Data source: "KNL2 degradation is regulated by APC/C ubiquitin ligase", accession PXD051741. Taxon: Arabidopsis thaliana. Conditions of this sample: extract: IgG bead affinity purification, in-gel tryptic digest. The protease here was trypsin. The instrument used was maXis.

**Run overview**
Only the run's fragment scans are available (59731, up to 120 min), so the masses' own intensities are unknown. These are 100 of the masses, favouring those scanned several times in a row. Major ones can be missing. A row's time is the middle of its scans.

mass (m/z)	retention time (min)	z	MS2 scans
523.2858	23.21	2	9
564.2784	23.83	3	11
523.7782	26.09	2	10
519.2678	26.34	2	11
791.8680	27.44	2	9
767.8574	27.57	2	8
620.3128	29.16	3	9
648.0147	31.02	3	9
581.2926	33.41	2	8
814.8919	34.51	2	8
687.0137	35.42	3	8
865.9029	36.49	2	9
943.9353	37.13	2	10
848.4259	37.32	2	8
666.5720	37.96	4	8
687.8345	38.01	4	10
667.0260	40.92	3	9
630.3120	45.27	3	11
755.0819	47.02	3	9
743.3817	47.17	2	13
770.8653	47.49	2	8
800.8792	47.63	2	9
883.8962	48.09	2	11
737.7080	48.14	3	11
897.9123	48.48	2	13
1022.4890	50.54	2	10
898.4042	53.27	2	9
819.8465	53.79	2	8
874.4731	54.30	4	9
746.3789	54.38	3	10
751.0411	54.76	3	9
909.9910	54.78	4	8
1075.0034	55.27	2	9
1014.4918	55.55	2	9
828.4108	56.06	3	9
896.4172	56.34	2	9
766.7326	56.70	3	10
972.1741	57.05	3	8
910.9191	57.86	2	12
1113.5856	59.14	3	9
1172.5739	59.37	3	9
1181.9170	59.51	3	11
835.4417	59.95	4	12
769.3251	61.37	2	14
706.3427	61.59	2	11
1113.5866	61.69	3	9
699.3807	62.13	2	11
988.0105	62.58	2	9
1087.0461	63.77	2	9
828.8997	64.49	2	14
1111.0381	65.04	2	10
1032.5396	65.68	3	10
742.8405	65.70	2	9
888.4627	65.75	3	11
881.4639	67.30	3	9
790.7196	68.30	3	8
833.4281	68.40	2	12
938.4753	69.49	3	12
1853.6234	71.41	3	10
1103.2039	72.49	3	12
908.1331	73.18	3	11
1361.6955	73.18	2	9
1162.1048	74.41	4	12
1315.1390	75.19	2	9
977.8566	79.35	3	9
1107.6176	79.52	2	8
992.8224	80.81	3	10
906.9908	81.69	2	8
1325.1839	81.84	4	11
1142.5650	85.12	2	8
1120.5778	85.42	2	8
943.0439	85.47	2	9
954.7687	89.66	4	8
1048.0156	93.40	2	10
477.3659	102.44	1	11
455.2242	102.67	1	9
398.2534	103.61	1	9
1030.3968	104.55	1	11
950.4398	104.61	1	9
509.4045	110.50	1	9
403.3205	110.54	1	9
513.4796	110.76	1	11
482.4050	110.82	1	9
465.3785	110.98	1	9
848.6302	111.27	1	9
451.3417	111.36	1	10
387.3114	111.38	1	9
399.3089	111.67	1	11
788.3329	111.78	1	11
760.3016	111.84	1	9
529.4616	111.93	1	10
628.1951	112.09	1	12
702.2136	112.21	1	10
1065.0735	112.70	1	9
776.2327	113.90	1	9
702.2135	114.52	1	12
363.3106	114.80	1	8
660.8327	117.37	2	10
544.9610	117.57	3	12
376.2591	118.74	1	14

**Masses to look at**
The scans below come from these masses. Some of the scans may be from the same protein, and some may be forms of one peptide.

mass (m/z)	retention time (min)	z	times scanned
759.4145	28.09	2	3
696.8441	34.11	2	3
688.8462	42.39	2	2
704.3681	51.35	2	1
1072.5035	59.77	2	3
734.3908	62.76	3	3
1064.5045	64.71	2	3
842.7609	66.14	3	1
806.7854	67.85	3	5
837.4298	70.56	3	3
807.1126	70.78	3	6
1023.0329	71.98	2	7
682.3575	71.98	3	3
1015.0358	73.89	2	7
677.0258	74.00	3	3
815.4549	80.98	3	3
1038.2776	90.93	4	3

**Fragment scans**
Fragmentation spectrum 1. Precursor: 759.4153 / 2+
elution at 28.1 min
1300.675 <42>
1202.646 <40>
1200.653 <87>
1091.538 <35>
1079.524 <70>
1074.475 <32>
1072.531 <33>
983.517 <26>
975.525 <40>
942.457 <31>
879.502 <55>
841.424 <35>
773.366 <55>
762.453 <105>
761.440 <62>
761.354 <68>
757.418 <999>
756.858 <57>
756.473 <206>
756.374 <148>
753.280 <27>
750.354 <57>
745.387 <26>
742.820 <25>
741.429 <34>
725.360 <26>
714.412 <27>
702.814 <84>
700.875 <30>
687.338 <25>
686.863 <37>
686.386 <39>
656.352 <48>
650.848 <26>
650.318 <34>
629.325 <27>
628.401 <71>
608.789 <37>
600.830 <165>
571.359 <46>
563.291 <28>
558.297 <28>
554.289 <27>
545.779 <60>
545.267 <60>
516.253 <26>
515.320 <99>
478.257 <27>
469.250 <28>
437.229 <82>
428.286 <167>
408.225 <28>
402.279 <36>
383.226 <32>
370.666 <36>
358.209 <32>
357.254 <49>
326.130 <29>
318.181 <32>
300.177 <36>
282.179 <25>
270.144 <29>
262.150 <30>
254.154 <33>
Fragment ions: int(PIA) 282.18, b3 318.18, y4 428.29, y5 515.32, b10 2+ 545.78, y11 2+ 600.83, y6 628.40, b12 2+ 650.85, y8 879.50, b10-H2O 1072.53, y11 1200.65, b12 1300.68
Rank 1: FGLPSHNHLSPIAK (prob. 0.90)

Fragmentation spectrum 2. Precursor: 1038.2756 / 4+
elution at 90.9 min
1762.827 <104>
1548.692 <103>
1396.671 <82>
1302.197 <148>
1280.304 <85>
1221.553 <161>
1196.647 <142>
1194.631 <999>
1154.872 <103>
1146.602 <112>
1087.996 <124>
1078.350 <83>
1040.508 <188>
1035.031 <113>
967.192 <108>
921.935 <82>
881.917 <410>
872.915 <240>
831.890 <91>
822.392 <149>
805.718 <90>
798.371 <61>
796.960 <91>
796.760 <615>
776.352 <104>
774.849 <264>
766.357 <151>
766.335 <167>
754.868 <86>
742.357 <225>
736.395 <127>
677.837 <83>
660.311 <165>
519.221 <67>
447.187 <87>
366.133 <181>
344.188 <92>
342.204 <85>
Fragment ions: b3 366.13, b4-H2O 447.19, b13 2+ 774.85, y20 3+ 796.76, b14-H2O 2+ 822.39, b15-H2O 2+ 872.92, b15 2+ 881.92, y20 2+ 1194.63, b10 1221.55, b13 1548.69, b15 1762.83
Rank 1: DYSVVFHFPEPTELTPPLLQLIEVSFSYPNRPDFR (prob. 0.60)

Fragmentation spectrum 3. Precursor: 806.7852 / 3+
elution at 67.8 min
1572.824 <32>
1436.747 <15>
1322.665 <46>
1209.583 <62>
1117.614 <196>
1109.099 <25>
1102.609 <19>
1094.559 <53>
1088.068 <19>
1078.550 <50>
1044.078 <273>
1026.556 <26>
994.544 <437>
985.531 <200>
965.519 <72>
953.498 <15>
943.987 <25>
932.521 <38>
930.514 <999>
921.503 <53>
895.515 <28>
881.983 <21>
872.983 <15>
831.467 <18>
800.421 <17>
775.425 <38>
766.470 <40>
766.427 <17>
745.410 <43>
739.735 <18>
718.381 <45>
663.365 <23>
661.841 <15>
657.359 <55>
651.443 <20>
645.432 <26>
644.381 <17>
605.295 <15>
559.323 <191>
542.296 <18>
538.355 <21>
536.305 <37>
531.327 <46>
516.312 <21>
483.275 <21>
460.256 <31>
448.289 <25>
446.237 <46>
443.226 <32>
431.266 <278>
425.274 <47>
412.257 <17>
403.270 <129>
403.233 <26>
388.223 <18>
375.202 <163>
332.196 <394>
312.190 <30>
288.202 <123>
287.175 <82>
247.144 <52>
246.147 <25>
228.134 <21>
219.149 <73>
Fragment ions: int(FV-CO) 219.15, int(VQ) 228.13, int(FV) 247.14, y2 288.20, int(PTL) 312.19, b3 332.20, y6-H2O 2+ 375.20, y3 403.23, a4 403.27, int(PTLL) 425.27, b4 431.27, y4 516.31, a5 531.33, b5-NH3 542.30, b5 559.32, y10 2+ 605.30, int(PTLLLL) 651.44, y11 2+ 661.84, y12 2+ 718.38, y19 3+ 745.41, y14 2+ 831.47, y15-H2O 2+ 872.98, y15 2+ 881.98, y16-H2O 2+ 921.50, y16 2+ 930.51, y8 965.52, y17-H2O 2+ 985.53, y17 2+ 994.54, y18 2+ 1044.08, y9 1094.56, y19-NH3 2+ 1109.10, y19 2+ 1117.61, y10 1209.58, y11 1322.67
Rank 1: ALFVQPTLLLLDEPTNHLDLR (prob. 0.99)

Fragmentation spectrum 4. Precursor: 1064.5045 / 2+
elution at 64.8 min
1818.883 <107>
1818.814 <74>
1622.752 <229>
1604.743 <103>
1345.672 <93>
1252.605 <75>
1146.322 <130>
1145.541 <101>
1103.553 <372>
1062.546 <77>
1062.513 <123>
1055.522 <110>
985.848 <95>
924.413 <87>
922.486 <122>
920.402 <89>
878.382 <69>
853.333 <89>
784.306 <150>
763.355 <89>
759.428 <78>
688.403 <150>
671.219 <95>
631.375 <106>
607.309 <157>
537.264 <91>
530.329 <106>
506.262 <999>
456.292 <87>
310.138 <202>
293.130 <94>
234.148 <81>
Fragment ions: y2 310.14, y4 506.26, y5 607.31, y8 924.41, b9 1103.55, b14-H2O 1604.74, b14 1622.75, b16 1818.88
Rank 1: YSQHFVDLLTMGETPVQY (prob. 0.90)

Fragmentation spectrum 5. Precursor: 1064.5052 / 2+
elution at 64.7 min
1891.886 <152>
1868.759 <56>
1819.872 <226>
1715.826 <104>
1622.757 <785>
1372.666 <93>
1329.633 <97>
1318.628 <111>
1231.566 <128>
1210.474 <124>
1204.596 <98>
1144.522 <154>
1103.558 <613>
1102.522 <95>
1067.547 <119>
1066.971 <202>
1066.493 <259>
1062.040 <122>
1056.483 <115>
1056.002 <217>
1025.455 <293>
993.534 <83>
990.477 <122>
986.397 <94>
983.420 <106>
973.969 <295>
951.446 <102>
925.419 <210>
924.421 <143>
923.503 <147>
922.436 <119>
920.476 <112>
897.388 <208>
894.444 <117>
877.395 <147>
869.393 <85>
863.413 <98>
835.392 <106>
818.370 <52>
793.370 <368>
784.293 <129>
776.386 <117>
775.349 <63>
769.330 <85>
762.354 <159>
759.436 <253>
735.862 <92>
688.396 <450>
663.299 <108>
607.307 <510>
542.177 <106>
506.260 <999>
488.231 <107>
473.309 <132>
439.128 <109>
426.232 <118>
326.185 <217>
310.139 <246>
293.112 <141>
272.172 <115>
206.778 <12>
Same precursor as scan 4 and at about the same time. Recurring here: that scan's b9, b14, y2, y4, y5 and y8.
Fragment ions: y2-NH3 293.11, y2 310.14, int(TPVQ) 426.23, y4 506.26, y5 607.31, b5 663.30, b6 762.35, y7-H2O 775.35, y7 793.37, b7 877.40, y8 924.42, b17 2+ 973.97, b8 990.48, y9 1025.46, p-NH3 2+ 1056.00, b9 1103.56, b10 1204.60, b11-NH3 1318.63, b14 1622.76
Rank 1: YSQHFVDLLTMGETPVQY (prob. 0.99)

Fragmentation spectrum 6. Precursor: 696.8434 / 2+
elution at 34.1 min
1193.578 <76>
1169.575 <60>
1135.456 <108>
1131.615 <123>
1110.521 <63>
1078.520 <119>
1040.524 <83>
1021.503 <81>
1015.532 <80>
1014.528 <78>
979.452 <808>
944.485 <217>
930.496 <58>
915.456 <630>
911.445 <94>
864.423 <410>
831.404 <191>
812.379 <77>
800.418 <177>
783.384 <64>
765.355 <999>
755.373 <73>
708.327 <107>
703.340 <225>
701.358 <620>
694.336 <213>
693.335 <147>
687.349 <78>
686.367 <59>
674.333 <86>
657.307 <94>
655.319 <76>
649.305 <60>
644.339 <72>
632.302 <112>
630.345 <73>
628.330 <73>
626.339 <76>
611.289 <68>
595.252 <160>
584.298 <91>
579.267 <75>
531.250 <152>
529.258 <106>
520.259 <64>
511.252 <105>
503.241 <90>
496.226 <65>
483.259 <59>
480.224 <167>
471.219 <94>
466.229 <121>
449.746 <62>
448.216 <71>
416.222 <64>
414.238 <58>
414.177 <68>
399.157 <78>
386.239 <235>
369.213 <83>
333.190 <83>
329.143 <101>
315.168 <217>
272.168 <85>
Fragment ions: b3 315.17, int(NVD) 329.14, y3 333.19, a4 386.24, b4 414.24, y4 480.22, b5-H2O 511.25, b5 529.26, y10-NH3 2+ 531.25, y5 595.25, b6 628.33, y6-CH4SO 644.34, y7-CH4SO 701.36, y6 708.33, y7 765.36, y8 864.42, y9-CH4SO 915.46, y9 979.45, y10-CH4SO 1014.53, y10-CH4SO M+1 1015.53, y10 1078.52
Rank 1: LSNVDVGIDM[Oxidation]GTR (prob. 0.99)

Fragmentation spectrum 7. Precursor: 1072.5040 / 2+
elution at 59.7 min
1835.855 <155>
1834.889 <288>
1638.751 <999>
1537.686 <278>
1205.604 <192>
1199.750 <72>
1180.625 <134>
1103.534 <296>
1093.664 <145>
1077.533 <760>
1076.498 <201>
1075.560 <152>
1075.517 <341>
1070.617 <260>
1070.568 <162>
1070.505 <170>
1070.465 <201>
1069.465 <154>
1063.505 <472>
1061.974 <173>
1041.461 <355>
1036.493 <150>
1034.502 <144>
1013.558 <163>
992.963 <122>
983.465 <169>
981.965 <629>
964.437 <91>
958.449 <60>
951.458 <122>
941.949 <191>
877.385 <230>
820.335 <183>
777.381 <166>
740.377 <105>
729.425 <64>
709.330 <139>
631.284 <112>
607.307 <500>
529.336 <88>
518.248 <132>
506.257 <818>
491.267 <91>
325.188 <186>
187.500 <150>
Relative to scan 5, the neutral mass is about 16.00 Da heavier. The peaks in common include scan 5's b7, b9, y4 and y5. Shifted by that mass, divided by the ion's charge: scan 5's b14 to 1638.75, b17 2+ to 981.97, y9 to 1041.46.
Fragment ions: int(PVQ) 325.19, y4 506.26, y5 607.31, b7 877.39, b17 2+ 981.97, y9 1041.46, p-H2O 2+ 1063.51, a9 1075.56, b9 1103.53, b13 1537.69, b14 1638.75, b16 1834.89
Rank 1: YSQHFVDLLTM[Oxidation]GETPVQY (prob. 0.75)

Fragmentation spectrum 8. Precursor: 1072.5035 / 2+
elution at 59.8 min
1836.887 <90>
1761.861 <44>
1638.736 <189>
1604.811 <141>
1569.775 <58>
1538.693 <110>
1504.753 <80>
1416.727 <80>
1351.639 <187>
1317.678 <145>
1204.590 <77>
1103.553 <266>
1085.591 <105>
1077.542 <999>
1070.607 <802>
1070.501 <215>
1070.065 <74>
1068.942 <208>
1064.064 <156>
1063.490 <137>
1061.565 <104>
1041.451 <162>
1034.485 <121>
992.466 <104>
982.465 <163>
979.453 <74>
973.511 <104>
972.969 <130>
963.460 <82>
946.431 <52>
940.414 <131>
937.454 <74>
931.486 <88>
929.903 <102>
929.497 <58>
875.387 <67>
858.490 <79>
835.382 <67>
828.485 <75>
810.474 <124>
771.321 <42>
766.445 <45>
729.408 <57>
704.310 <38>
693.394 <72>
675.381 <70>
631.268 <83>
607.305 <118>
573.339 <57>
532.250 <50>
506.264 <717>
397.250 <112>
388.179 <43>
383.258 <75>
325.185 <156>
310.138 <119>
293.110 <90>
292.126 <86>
Compared with scan 5, this peptide measures about 16.00 Da heavier. The peaks in common include that scan's b9, b10, y2, y4 and y5. Shifted by that mass: scan 5's b14 to 1638.74, y8 to 940.41, y9 to 1041.45.
Fragment ions: y2-H2O 292.13, y2-NH3 293.11, y2 310.14, int(PVQ) 325.19, y4 506.26, y5 607.31, y8 940.41, b17-H2O 2+ 972.97, y17-NH3 2+ 982.47, y9 1041.45, p-H2O 2+ 1063.49, b9 1103.55, b10 1204.59, b11 1351.64, b14 1638.74
Rank 1: YSQHFVDLLTM[Oxidation]GETPVQY (prob. 0.90)

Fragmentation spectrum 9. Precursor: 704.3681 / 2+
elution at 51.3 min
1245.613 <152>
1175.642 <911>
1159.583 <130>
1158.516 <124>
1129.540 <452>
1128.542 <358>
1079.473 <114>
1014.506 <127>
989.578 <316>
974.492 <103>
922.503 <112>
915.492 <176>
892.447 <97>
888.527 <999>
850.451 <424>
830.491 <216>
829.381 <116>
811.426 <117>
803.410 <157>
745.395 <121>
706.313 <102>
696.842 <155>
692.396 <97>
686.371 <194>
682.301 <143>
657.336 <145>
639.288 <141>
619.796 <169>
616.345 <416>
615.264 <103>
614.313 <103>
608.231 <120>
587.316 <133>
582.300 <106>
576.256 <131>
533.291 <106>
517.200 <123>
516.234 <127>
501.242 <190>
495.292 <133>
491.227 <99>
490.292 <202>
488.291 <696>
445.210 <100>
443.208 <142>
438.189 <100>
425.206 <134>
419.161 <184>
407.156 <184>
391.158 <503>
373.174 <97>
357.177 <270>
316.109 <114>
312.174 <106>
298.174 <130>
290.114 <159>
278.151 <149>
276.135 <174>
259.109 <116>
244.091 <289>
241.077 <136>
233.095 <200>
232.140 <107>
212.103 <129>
Fragment ions: b2 233.10, b3 290.11, int(TPV) 298.17, b4 419.16, y8 2+ 495.29, y7 888.53, y8 989.58, y10 1175.64
Rank 1: TMGETPVQYLLR (prob. 0.70)

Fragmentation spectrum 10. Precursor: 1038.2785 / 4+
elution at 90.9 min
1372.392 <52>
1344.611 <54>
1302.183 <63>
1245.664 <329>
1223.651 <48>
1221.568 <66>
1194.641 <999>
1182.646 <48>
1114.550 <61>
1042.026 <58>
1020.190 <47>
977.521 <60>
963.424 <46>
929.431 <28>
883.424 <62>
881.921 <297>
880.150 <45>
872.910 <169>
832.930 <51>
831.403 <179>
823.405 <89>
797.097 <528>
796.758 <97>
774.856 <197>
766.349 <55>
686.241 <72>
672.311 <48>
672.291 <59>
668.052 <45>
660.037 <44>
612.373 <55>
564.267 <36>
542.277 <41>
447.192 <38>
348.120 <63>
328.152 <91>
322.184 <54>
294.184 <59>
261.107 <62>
Fragment ions: y2 322.18, int(EPT) 328.15, b3-H2O 348.12, b4-H2O 447.19, b5 564.27, b13 2+ 774.86, y20 3+ 796.76, b14 2+ 831.40, b15-H2O 2+ 872.91, b15 2+ 881.92, y26 3+ 1020.19, y20 2+ 1194.64, b10 1221.57
Rank 1: DYSVVFHFPEPTELTPPLLQLIEVSFSYPNRPDFR (prob. 0.60)

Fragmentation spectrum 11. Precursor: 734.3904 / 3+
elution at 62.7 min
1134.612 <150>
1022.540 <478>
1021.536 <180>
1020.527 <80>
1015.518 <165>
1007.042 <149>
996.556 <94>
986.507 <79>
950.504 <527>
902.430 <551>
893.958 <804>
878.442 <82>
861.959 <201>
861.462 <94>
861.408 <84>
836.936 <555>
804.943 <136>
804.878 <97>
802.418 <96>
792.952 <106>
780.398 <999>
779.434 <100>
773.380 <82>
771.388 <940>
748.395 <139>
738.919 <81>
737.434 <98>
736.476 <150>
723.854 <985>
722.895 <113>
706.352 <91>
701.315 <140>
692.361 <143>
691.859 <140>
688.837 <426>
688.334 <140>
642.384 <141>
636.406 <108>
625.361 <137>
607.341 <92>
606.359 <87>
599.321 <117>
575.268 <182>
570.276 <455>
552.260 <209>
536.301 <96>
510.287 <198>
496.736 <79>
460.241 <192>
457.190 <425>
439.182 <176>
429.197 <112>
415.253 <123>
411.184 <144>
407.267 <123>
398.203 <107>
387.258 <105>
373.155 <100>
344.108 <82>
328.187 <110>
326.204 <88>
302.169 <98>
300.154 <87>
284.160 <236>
Fragment ions: b3-H2O 284.16, b3 302.17, int(DLV) 328.19, a4 387.26, b4 415.25, y3-H2O 460.24, b6-NH3 625.36, b6 642.38, y12 2+ 688.33, y13 2+ 723.85, y14-CH4SO 2+ 748.40, y14-H2O 2+ 771.39, y14 2+ 780.40, y15-CH4SO 2+ 804.94, y15 2+ 836.94, y16-CH4SO 2+ 861.96, y16 2+ 893.96, y17 2+ 950.50, y18 2+ 1007.04
Rank 1: STLLNLLAGDLVPTEGEM[Oxidation]RR (prob. 0.90)

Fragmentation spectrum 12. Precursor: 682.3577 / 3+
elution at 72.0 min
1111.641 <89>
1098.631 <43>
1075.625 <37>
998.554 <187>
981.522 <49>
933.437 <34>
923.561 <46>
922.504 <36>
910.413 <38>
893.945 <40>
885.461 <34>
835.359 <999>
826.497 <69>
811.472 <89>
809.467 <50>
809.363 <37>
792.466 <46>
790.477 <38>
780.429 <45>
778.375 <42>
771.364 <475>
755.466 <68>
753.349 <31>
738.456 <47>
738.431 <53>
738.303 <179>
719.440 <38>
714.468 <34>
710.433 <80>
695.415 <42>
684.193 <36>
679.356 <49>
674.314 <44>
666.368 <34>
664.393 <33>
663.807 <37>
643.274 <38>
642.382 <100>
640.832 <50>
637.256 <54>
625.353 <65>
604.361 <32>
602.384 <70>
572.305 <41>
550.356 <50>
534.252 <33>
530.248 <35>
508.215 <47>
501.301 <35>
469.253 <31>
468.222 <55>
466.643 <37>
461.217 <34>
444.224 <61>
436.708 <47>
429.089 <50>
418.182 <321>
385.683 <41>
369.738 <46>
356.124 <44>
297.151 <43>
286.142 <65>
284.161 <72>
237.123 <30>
Fragment ions: b3-H2O 284.16, y7 2+ 418.18, y4 508.22, b6-NH3 625.35, y5 637.26, b6 642.38, y6 738.30, b7-NH3 738.43, b7 755.47, y7-CH4SO 771.36, b8-NH3 809.47, b8 826.50, y7 835.36, b10-NH3 981.52, b10 998.55, b11 1111.64
Rank 1: STLLNLLAGDLVPTEGEM[Oxidation]R (prob. 0.99)

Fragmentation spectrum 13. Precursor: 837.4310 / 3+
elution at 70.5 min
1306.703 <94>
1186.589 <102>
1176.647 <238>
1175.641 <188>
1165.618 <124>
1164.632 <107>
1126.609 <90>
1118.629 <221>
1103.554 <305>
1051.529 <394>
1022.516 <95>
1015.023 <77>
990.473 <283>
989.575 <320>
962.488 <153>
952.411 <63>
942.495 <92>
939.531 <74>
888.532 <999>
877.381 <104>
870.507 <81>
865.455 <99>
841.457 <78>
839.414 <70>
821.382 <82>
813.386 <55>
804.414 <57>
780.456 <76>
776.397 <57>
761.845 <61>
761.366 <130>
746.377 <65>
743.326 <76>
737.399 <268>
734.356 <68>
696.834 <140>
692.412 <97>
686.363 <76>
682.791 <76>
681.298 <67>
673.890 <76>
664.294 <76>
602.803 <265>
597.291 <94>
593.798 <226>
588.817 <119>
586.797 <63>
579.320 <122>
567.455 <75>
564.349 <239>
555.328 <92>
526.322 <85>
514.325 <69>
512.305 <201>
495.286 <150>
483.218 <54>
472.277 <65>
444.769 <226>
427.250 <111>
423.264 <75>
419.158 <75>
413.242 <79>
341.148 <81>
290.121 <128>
Compared with scan 5, this peptide measures about 382.28 Da heavier. The peaks in common include that scan's b7, b8 and b9. Shifted by that mass: scan 5's y2 to 692.41 (y5 here), y4 to 888.53 (y7 here), y5 to 989.58 (y8 here), y7 to 1175.64 (y10 here), y8 to 1306.70 (y11 here).
Fragment ions: int(TMGE) 419.16, y7 2+ 444.77, y8 2+ 495.29, y4 564.35, y10-H2O 2+ 579.32, b10-H2O 2+ 593.80, b10 2+ 602.80, y5 692.41, b12 2+ 696.83, b13 2+ 761.37, b7 877.38, y7 888.53, y8 989.58, b8 990.47, b9 1103.55, y9 1118.63, y20-NH3 2+ 1165.62, y10 1175.64, y10 M+1 1176.65, b10-H2O 1186.59, y11 1306.70
Rank 1: YSQHFVDLLTMGETPVQYLLR (prob. 0.99)

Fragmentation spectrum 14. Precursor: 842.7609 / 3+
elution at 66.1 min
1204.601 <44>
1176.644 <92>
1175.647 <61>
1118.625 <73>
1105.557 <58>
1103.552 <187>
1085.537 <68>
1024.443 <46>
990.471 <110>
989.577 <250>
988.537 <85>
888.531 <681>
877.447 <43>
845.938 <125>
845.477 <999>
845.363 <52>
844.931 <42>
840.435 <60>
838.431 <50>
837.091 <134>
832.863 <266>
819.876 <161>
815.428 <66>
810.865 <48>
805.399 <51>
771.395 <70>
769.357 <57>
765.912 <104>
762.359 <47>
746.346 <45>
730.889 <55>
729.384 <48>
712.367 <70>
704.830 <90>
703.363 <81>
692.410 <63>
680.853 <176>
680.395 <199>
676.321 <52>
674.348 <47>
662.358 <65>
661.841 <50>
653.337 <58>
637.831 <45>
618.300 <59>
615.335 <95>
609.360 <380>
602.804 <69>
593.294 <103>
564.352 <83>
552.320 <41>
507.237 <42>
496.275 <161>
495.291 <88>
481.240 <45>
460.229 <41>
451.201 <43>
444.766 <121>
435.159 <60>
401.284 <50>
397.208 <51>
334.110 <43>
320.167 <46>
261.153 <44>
Relative to scan 13, the neutral mass is about 15.99 Da heavier. Recurring here: that scan's y4, y5, y7, y7 2+, y8, y8 2+, y9 and y10. Shifted by that mass, divided by the ion's charge: scan 13's b12 2+ to 704.83, b13 2+ to 769.36.
Fragment ions: int(M[Oxidation]GE) 334.11, y3 401.28, y7 2+ 444.77, y8 2+ 495.29, y4 564.35, b10 2+ 602.80, y11-NH3 2+ 653.34, y11 2+ 661.84, b11 2+ 676.32, y5 692.41, y12-H2O 2+ 703.36, b12 2+ 704.83, y12 2+ 712.37, b6 762.36, b13 2+ 769.36, b14-H2O 2+ 810.87, b14 2+ 819.88, p-NH3 3+ 837.09, y7 888.53, y8 989.58, b8 990.47, b9-H2O 1085.54, b9 1103.55, y9 1118.63, y10 1175.65, b10 1204.60
Rank 1: YSQHFVDLLTM[Oxidation]GETPVQYLLR (prob. 0.99)

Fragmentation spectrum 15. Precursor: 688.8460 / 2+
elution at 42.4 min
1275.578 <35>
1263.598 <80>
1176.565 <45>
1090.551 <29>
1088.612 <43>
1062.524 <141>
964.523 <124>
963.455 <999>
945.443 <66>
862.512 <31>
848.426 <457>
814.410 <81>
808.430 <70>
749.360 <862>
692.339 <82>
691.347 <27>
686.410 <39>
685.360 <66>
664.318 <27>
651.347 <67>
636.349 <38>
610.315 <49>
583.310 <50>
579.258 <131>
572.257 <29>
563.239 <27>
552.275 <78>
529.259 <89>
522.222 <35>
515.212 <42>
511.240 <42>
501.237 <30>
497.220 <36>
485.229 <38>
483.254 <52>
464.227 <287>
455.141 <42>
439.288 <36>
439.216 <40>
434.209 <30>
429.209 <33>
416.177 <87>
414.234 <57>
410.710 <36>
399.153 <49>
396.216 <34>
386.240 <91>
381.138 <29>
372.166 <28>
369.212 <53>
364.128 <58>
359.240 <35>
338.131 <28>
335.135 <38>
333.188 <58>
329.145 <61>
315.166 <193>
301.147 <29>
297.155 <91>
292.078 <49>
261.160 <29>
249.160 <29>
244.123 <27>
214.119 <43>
Against scan 6, the neutral mass is about 15.99 Da lighter. The peaks in common include scan 6's b3, b4, b5 and y3. Moved by the same mass: scan 6's y4 to 464.23, y5 to 579.26, y6 to 692.34, y7 to 749.36, y8 to 848.43.
Fragment ions: int(NV) 214.12, b3-H2O 297.16, b3 315.17, int(NVD) 329.15, y3 333.19, a4 386.24, b4 414.23, int(SNVD) 416.18, y4 464.23, b5 529.26, y5 579.26, b6-H2O 610.32, y6 692.34, y7 749.36, y8 848.43, y9-H2O 945.44, y9 963.46, y10 1062.52, y11 1176.57, y12 1263.60
Rank 1: LSNVDVGIDMGTR (prob. 0.99)

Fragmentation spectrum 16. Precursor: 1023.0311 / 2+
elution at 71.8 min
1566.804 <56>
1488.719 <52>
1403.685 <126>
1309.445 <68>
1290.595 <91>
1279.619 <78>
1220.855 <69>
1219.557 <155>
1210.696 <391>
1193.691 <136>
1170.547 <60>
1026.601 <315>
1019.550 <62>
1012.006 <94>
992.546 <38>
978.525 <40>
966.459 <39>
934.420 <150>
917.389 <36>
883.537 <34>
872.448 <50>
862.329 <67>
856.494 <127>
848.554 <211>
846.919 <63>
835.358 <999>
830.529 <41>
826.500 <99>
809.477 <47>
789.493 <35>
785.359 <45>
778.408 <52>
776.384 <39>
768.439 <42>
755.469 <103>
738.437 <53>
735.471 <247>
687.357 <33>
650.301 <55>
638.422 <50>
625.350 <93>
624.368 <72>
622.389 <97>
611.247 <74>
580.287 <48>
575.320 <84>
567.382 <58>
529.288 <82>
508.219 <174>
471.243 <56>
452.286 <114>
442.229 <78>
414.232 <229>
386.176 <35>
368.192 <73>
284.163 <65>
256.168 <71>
Same neutral mass as scan 12, in a different charge state and at about the same time. The peaks in common include that scan's b7, b8, y4 and y7.
Fragment ions: b3-H2O 284.16, y4 508.22, b5 529.29, b6-H2O 624.37, b6-NH3 625.35, b7-NH3 738.44, b7 755.47, b8-NH3 809.48, b8 826.50, y7 835.36, y16 2+ 872.45, b9 883.54, y8-NH3 917.39, y8 934.42, b12-NH3 1193.69, b12 1210.70, y11 1219.56, y12 1290.60, y13 1403.69, y15-CH4SO 1566.80
Rank 1: STLLNLLAGDLVPTEGEM[Oxidation]R (prob. 0.99)

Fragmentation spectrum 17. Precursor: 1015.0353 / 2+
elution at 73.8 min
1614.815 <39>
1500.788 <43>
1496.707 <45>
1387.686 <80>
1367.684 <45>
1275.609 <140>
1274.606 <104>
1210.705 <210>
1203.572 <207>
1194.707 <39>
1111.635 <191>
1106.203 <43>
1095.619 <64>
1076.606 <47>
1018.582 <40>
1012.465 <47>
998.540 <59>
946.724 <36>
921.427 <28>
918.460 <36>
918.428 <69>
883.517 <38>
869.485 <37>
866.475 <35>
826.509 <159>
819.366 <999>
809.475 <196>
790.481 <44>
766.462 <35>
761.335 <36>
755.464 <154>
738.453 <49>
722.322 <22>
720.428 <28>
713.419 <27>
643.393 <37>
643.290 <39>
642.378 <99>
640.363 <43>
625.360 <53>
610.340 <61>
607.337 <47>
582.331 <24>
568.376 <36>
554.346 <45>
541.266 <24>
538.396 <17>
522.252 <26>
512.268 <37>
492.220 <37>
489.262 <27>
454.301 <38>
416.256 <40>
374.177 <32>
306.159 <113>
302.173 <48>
Against scan 16, the neutral mass is about 15.99 Da lighter. Recurring here: scan 16's b7, b8, b9 and b12. Shifted by that mass: scan 16's y4 to 492.22, y7 to 819.37, y8 to 918.43, y11 to 1203.57, y12 to 1274.61.
Fragment ions: b3 302.17, y2 306.16, int(LLNL) 454.30, y4 492.22, b5-NH3 512.27, b6-NH3 625.36, b6 642.38, y6 722.32, b7-NH3 738.45, b7 755.46, b8-NH3 809.48, y7 819.37, b8 826.51, b9 883.52, y8 918.43, b10 998.54, b11 1111.64, y11 1203.57, b12 1210.71, y12 1274.61, y12 M+1 1275.61, y13 1387.69, y14 1500.79, y15 1614.82
Rank 1: STLLNLLAGDLVPTEGEMR (prob. 0.99)

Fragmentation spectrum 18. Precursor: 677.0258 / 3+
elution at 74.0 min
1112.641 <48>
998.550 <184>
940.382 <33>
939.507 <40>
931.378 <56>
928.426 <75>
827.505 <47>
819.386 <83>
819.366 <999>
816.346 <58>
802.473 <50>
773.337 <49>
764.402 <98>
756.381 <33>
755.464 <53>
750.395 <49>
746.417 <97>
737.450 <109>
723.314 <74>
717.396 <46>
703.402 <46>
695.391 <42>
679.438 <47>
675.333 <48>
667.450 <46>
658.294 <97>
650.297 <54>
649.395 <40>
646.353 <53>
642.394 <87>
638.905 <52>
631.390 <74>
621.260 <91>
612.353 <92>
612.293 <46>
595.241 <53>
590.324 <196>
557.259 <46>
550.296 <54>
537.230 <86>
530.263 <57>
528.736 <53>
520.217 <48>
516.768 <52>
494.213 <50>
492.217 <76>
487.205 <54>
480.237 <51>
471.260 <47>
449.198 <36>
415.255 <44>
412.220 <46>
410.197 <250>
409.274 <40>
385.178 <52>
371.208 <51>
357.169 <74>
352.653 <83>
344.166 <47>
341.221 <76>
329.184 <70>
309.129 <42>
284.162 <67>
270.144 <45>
Same neutral mass as scan 17, in a different charge state and at about the same time. Shared peaks include scan 17's b7, b10, y4 and y7.
Fragment ions: b3-H2O 284.16, y6-H2O 2+ 352.65, b4 415.26, y4 492.22, y5 621.26, b7-H2O 737.45, b7 755.46, y7 819.37, b10 998.55
Rank 1: STLLNLLAGDLVPTEGEMR (prob. 0.90)

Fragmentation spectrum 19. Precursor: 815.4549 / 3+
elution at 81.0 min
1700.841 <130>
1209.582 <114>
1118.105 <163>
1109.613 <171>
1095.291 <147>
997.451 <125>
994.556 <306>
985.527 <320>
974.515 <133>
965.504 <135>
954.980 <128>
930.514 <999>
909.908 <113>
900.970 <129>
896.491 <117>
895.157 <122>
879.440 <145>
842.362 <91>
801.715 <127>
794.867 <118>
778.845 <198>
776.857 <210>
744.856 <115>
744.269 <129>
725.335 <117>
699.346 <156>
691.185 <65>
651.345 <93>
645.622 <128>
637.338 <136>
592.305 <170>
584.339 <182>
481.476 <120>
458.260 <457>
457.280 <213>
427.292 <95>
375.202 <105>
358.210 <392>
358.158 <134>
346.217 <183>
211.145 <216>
Fragment ions: b2 211.15, int(LDE) 358.16, b3 358.21, y6-H2O 2+ 375.20, b4 457.28, y16 2+ 930.51, y8 965.50, y17-H2O 2+ 985.53, y17 2+ 994.56, y10 1209.58
Rank 1: [Delta:H(2)C(2)]-ALFVQPTLLLLDEPTNHLDLR (prob. 0.40)

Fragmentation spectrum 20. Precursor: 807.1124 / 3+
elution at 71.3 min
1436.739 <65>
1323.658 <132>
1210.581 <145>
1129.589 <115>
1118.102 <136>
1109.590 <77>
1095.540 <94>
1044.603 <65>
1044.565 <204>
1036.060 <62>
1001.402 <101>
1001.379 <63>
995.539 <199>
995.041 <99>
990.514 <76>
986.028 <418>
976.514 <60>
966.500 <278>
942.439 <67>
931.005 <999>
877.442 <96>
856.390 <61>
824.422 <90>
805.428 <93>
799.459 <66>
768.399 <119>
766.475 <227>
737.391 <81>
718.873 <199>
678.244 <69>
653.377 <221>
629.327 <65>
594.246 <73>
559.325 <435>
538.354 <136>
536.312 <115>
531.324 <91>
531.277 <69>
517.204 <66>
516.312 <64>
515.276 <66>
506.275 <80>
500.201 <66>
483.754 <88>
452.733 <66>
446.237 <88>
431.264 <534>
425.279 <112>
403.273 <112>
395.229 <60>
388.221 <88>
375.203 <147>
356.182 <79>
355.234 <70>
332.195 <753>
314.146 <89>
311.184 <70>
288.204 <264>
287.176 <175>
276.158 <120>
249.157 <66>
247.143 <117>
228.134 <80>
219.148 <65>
Against scan 3, the neutral mass is about 0.98 Da heavier. Recurring here: that scan's b3, b4, b5, y2 and y4. Moved by the same mass, divided by the ion's charge: scan 3's y8 to 966.50, y9 to 1095.54, y10 to 1210.58, y11 to 1323.66, y12 2+ to 718.87.
Fragment ions: int(FV-CO) 219.15, int(VQ) 228.13, int(FV) 247.14, y2 288.20, b3 332.20, int(FVQ) 375.20, a4 403.27, int(PTLL) 425.28, b4 431.26, y8 2+ 483.75, y4 516.31, b5 559.33, y5 653.38, y12 2+ 718.87, y6 768.40, y16 2+ 931.01, y8 966.50, y17-H2O 2+ 986.03, y17 2+ 995.04, y17 2+ M+1 995.54, y18-NH3 2+ 1036.06, y18 2+ 1044.57, y9 1095.54, y19-NH3 2+ 1109.59, y19 2+ 1118.10, y10 1210.58, y11 1323.66, y12 1436.74
Rank 1: ALFVQPTLLLLDEPTN[Deamidated]HLDLR (prob. 0.99)

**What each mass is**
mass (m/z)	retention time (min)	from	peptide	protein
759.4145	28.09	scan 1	FGLPSHNHLSPIAK	ABCF4
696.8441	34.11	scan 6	LSNVDVGIDM[Oxidation]GTR	ABCF4
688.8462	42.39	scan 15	LSNVDVGIDMGTR	ABCF4
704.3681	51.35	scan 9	TMGETPVQYLLR (uncertain)	ABCF4, if the peptide is right
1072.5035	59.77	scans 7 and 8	YSQHFVDLLTM[Oxidation]GETPVQY	ABCF4
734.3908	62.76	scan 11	STLLNLLAGDLVPTEGEM[Oxidation]RR	ABCF4
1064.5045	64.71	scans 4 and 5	YSQHFVDLLTMGETPVQY	ABCF4
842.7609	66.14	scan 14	YSQHFVDLLTM[Oxidation]GETPVQYLLR	ABCF4
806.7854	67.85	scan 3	ALFVQPTLLLLDEPTNHLDLR	ABCF4
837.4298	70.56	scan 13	YSQHFVDLLTMGETPVQYLLR	ABCF4
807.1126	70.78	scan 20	ALFVQPTLLLLDEPTN[Deamidated]HLDLR	ABCF4
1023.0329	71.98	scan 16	STLLNLLAGDLVPTEGEM[Oxidation]R	ABCF4
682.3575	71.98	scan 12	STLLNLLAGDLVPTEGEM[Oxidation]R	ABCF4
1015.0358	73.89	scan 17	STLLNLLAGDLVPTEGEMR	ABCF4
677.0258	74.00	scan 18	STLLNLLAGDLVPTEGEMR	ABCF4
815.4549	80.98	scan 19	[Delta:H(2)C(2)]-ALFVQPTLLLLDEPTNHLDLR (only a guess)	ABCF4, if the peptide is right
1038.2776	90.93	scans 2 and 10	DYSVVFHFPEPTELTPPLLQLIEVSFSYPNRPDFR (uncertain)	ABCF4, if the peptide is right

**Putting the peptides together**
- Scans 1, 3, 4, 5, 6, 8, 11, 12, 13, 14, 15, 16, 17, 18 and 20: 7 peptides of ABC transporter F family member 4 (ABCF4, Q9M1H3). These scans cover residues 333-353, 513-525, 537-556, 565-585 and 606-619 of its 723 residues. Scans 2, 7, 9, 10 and 19 may belong here too.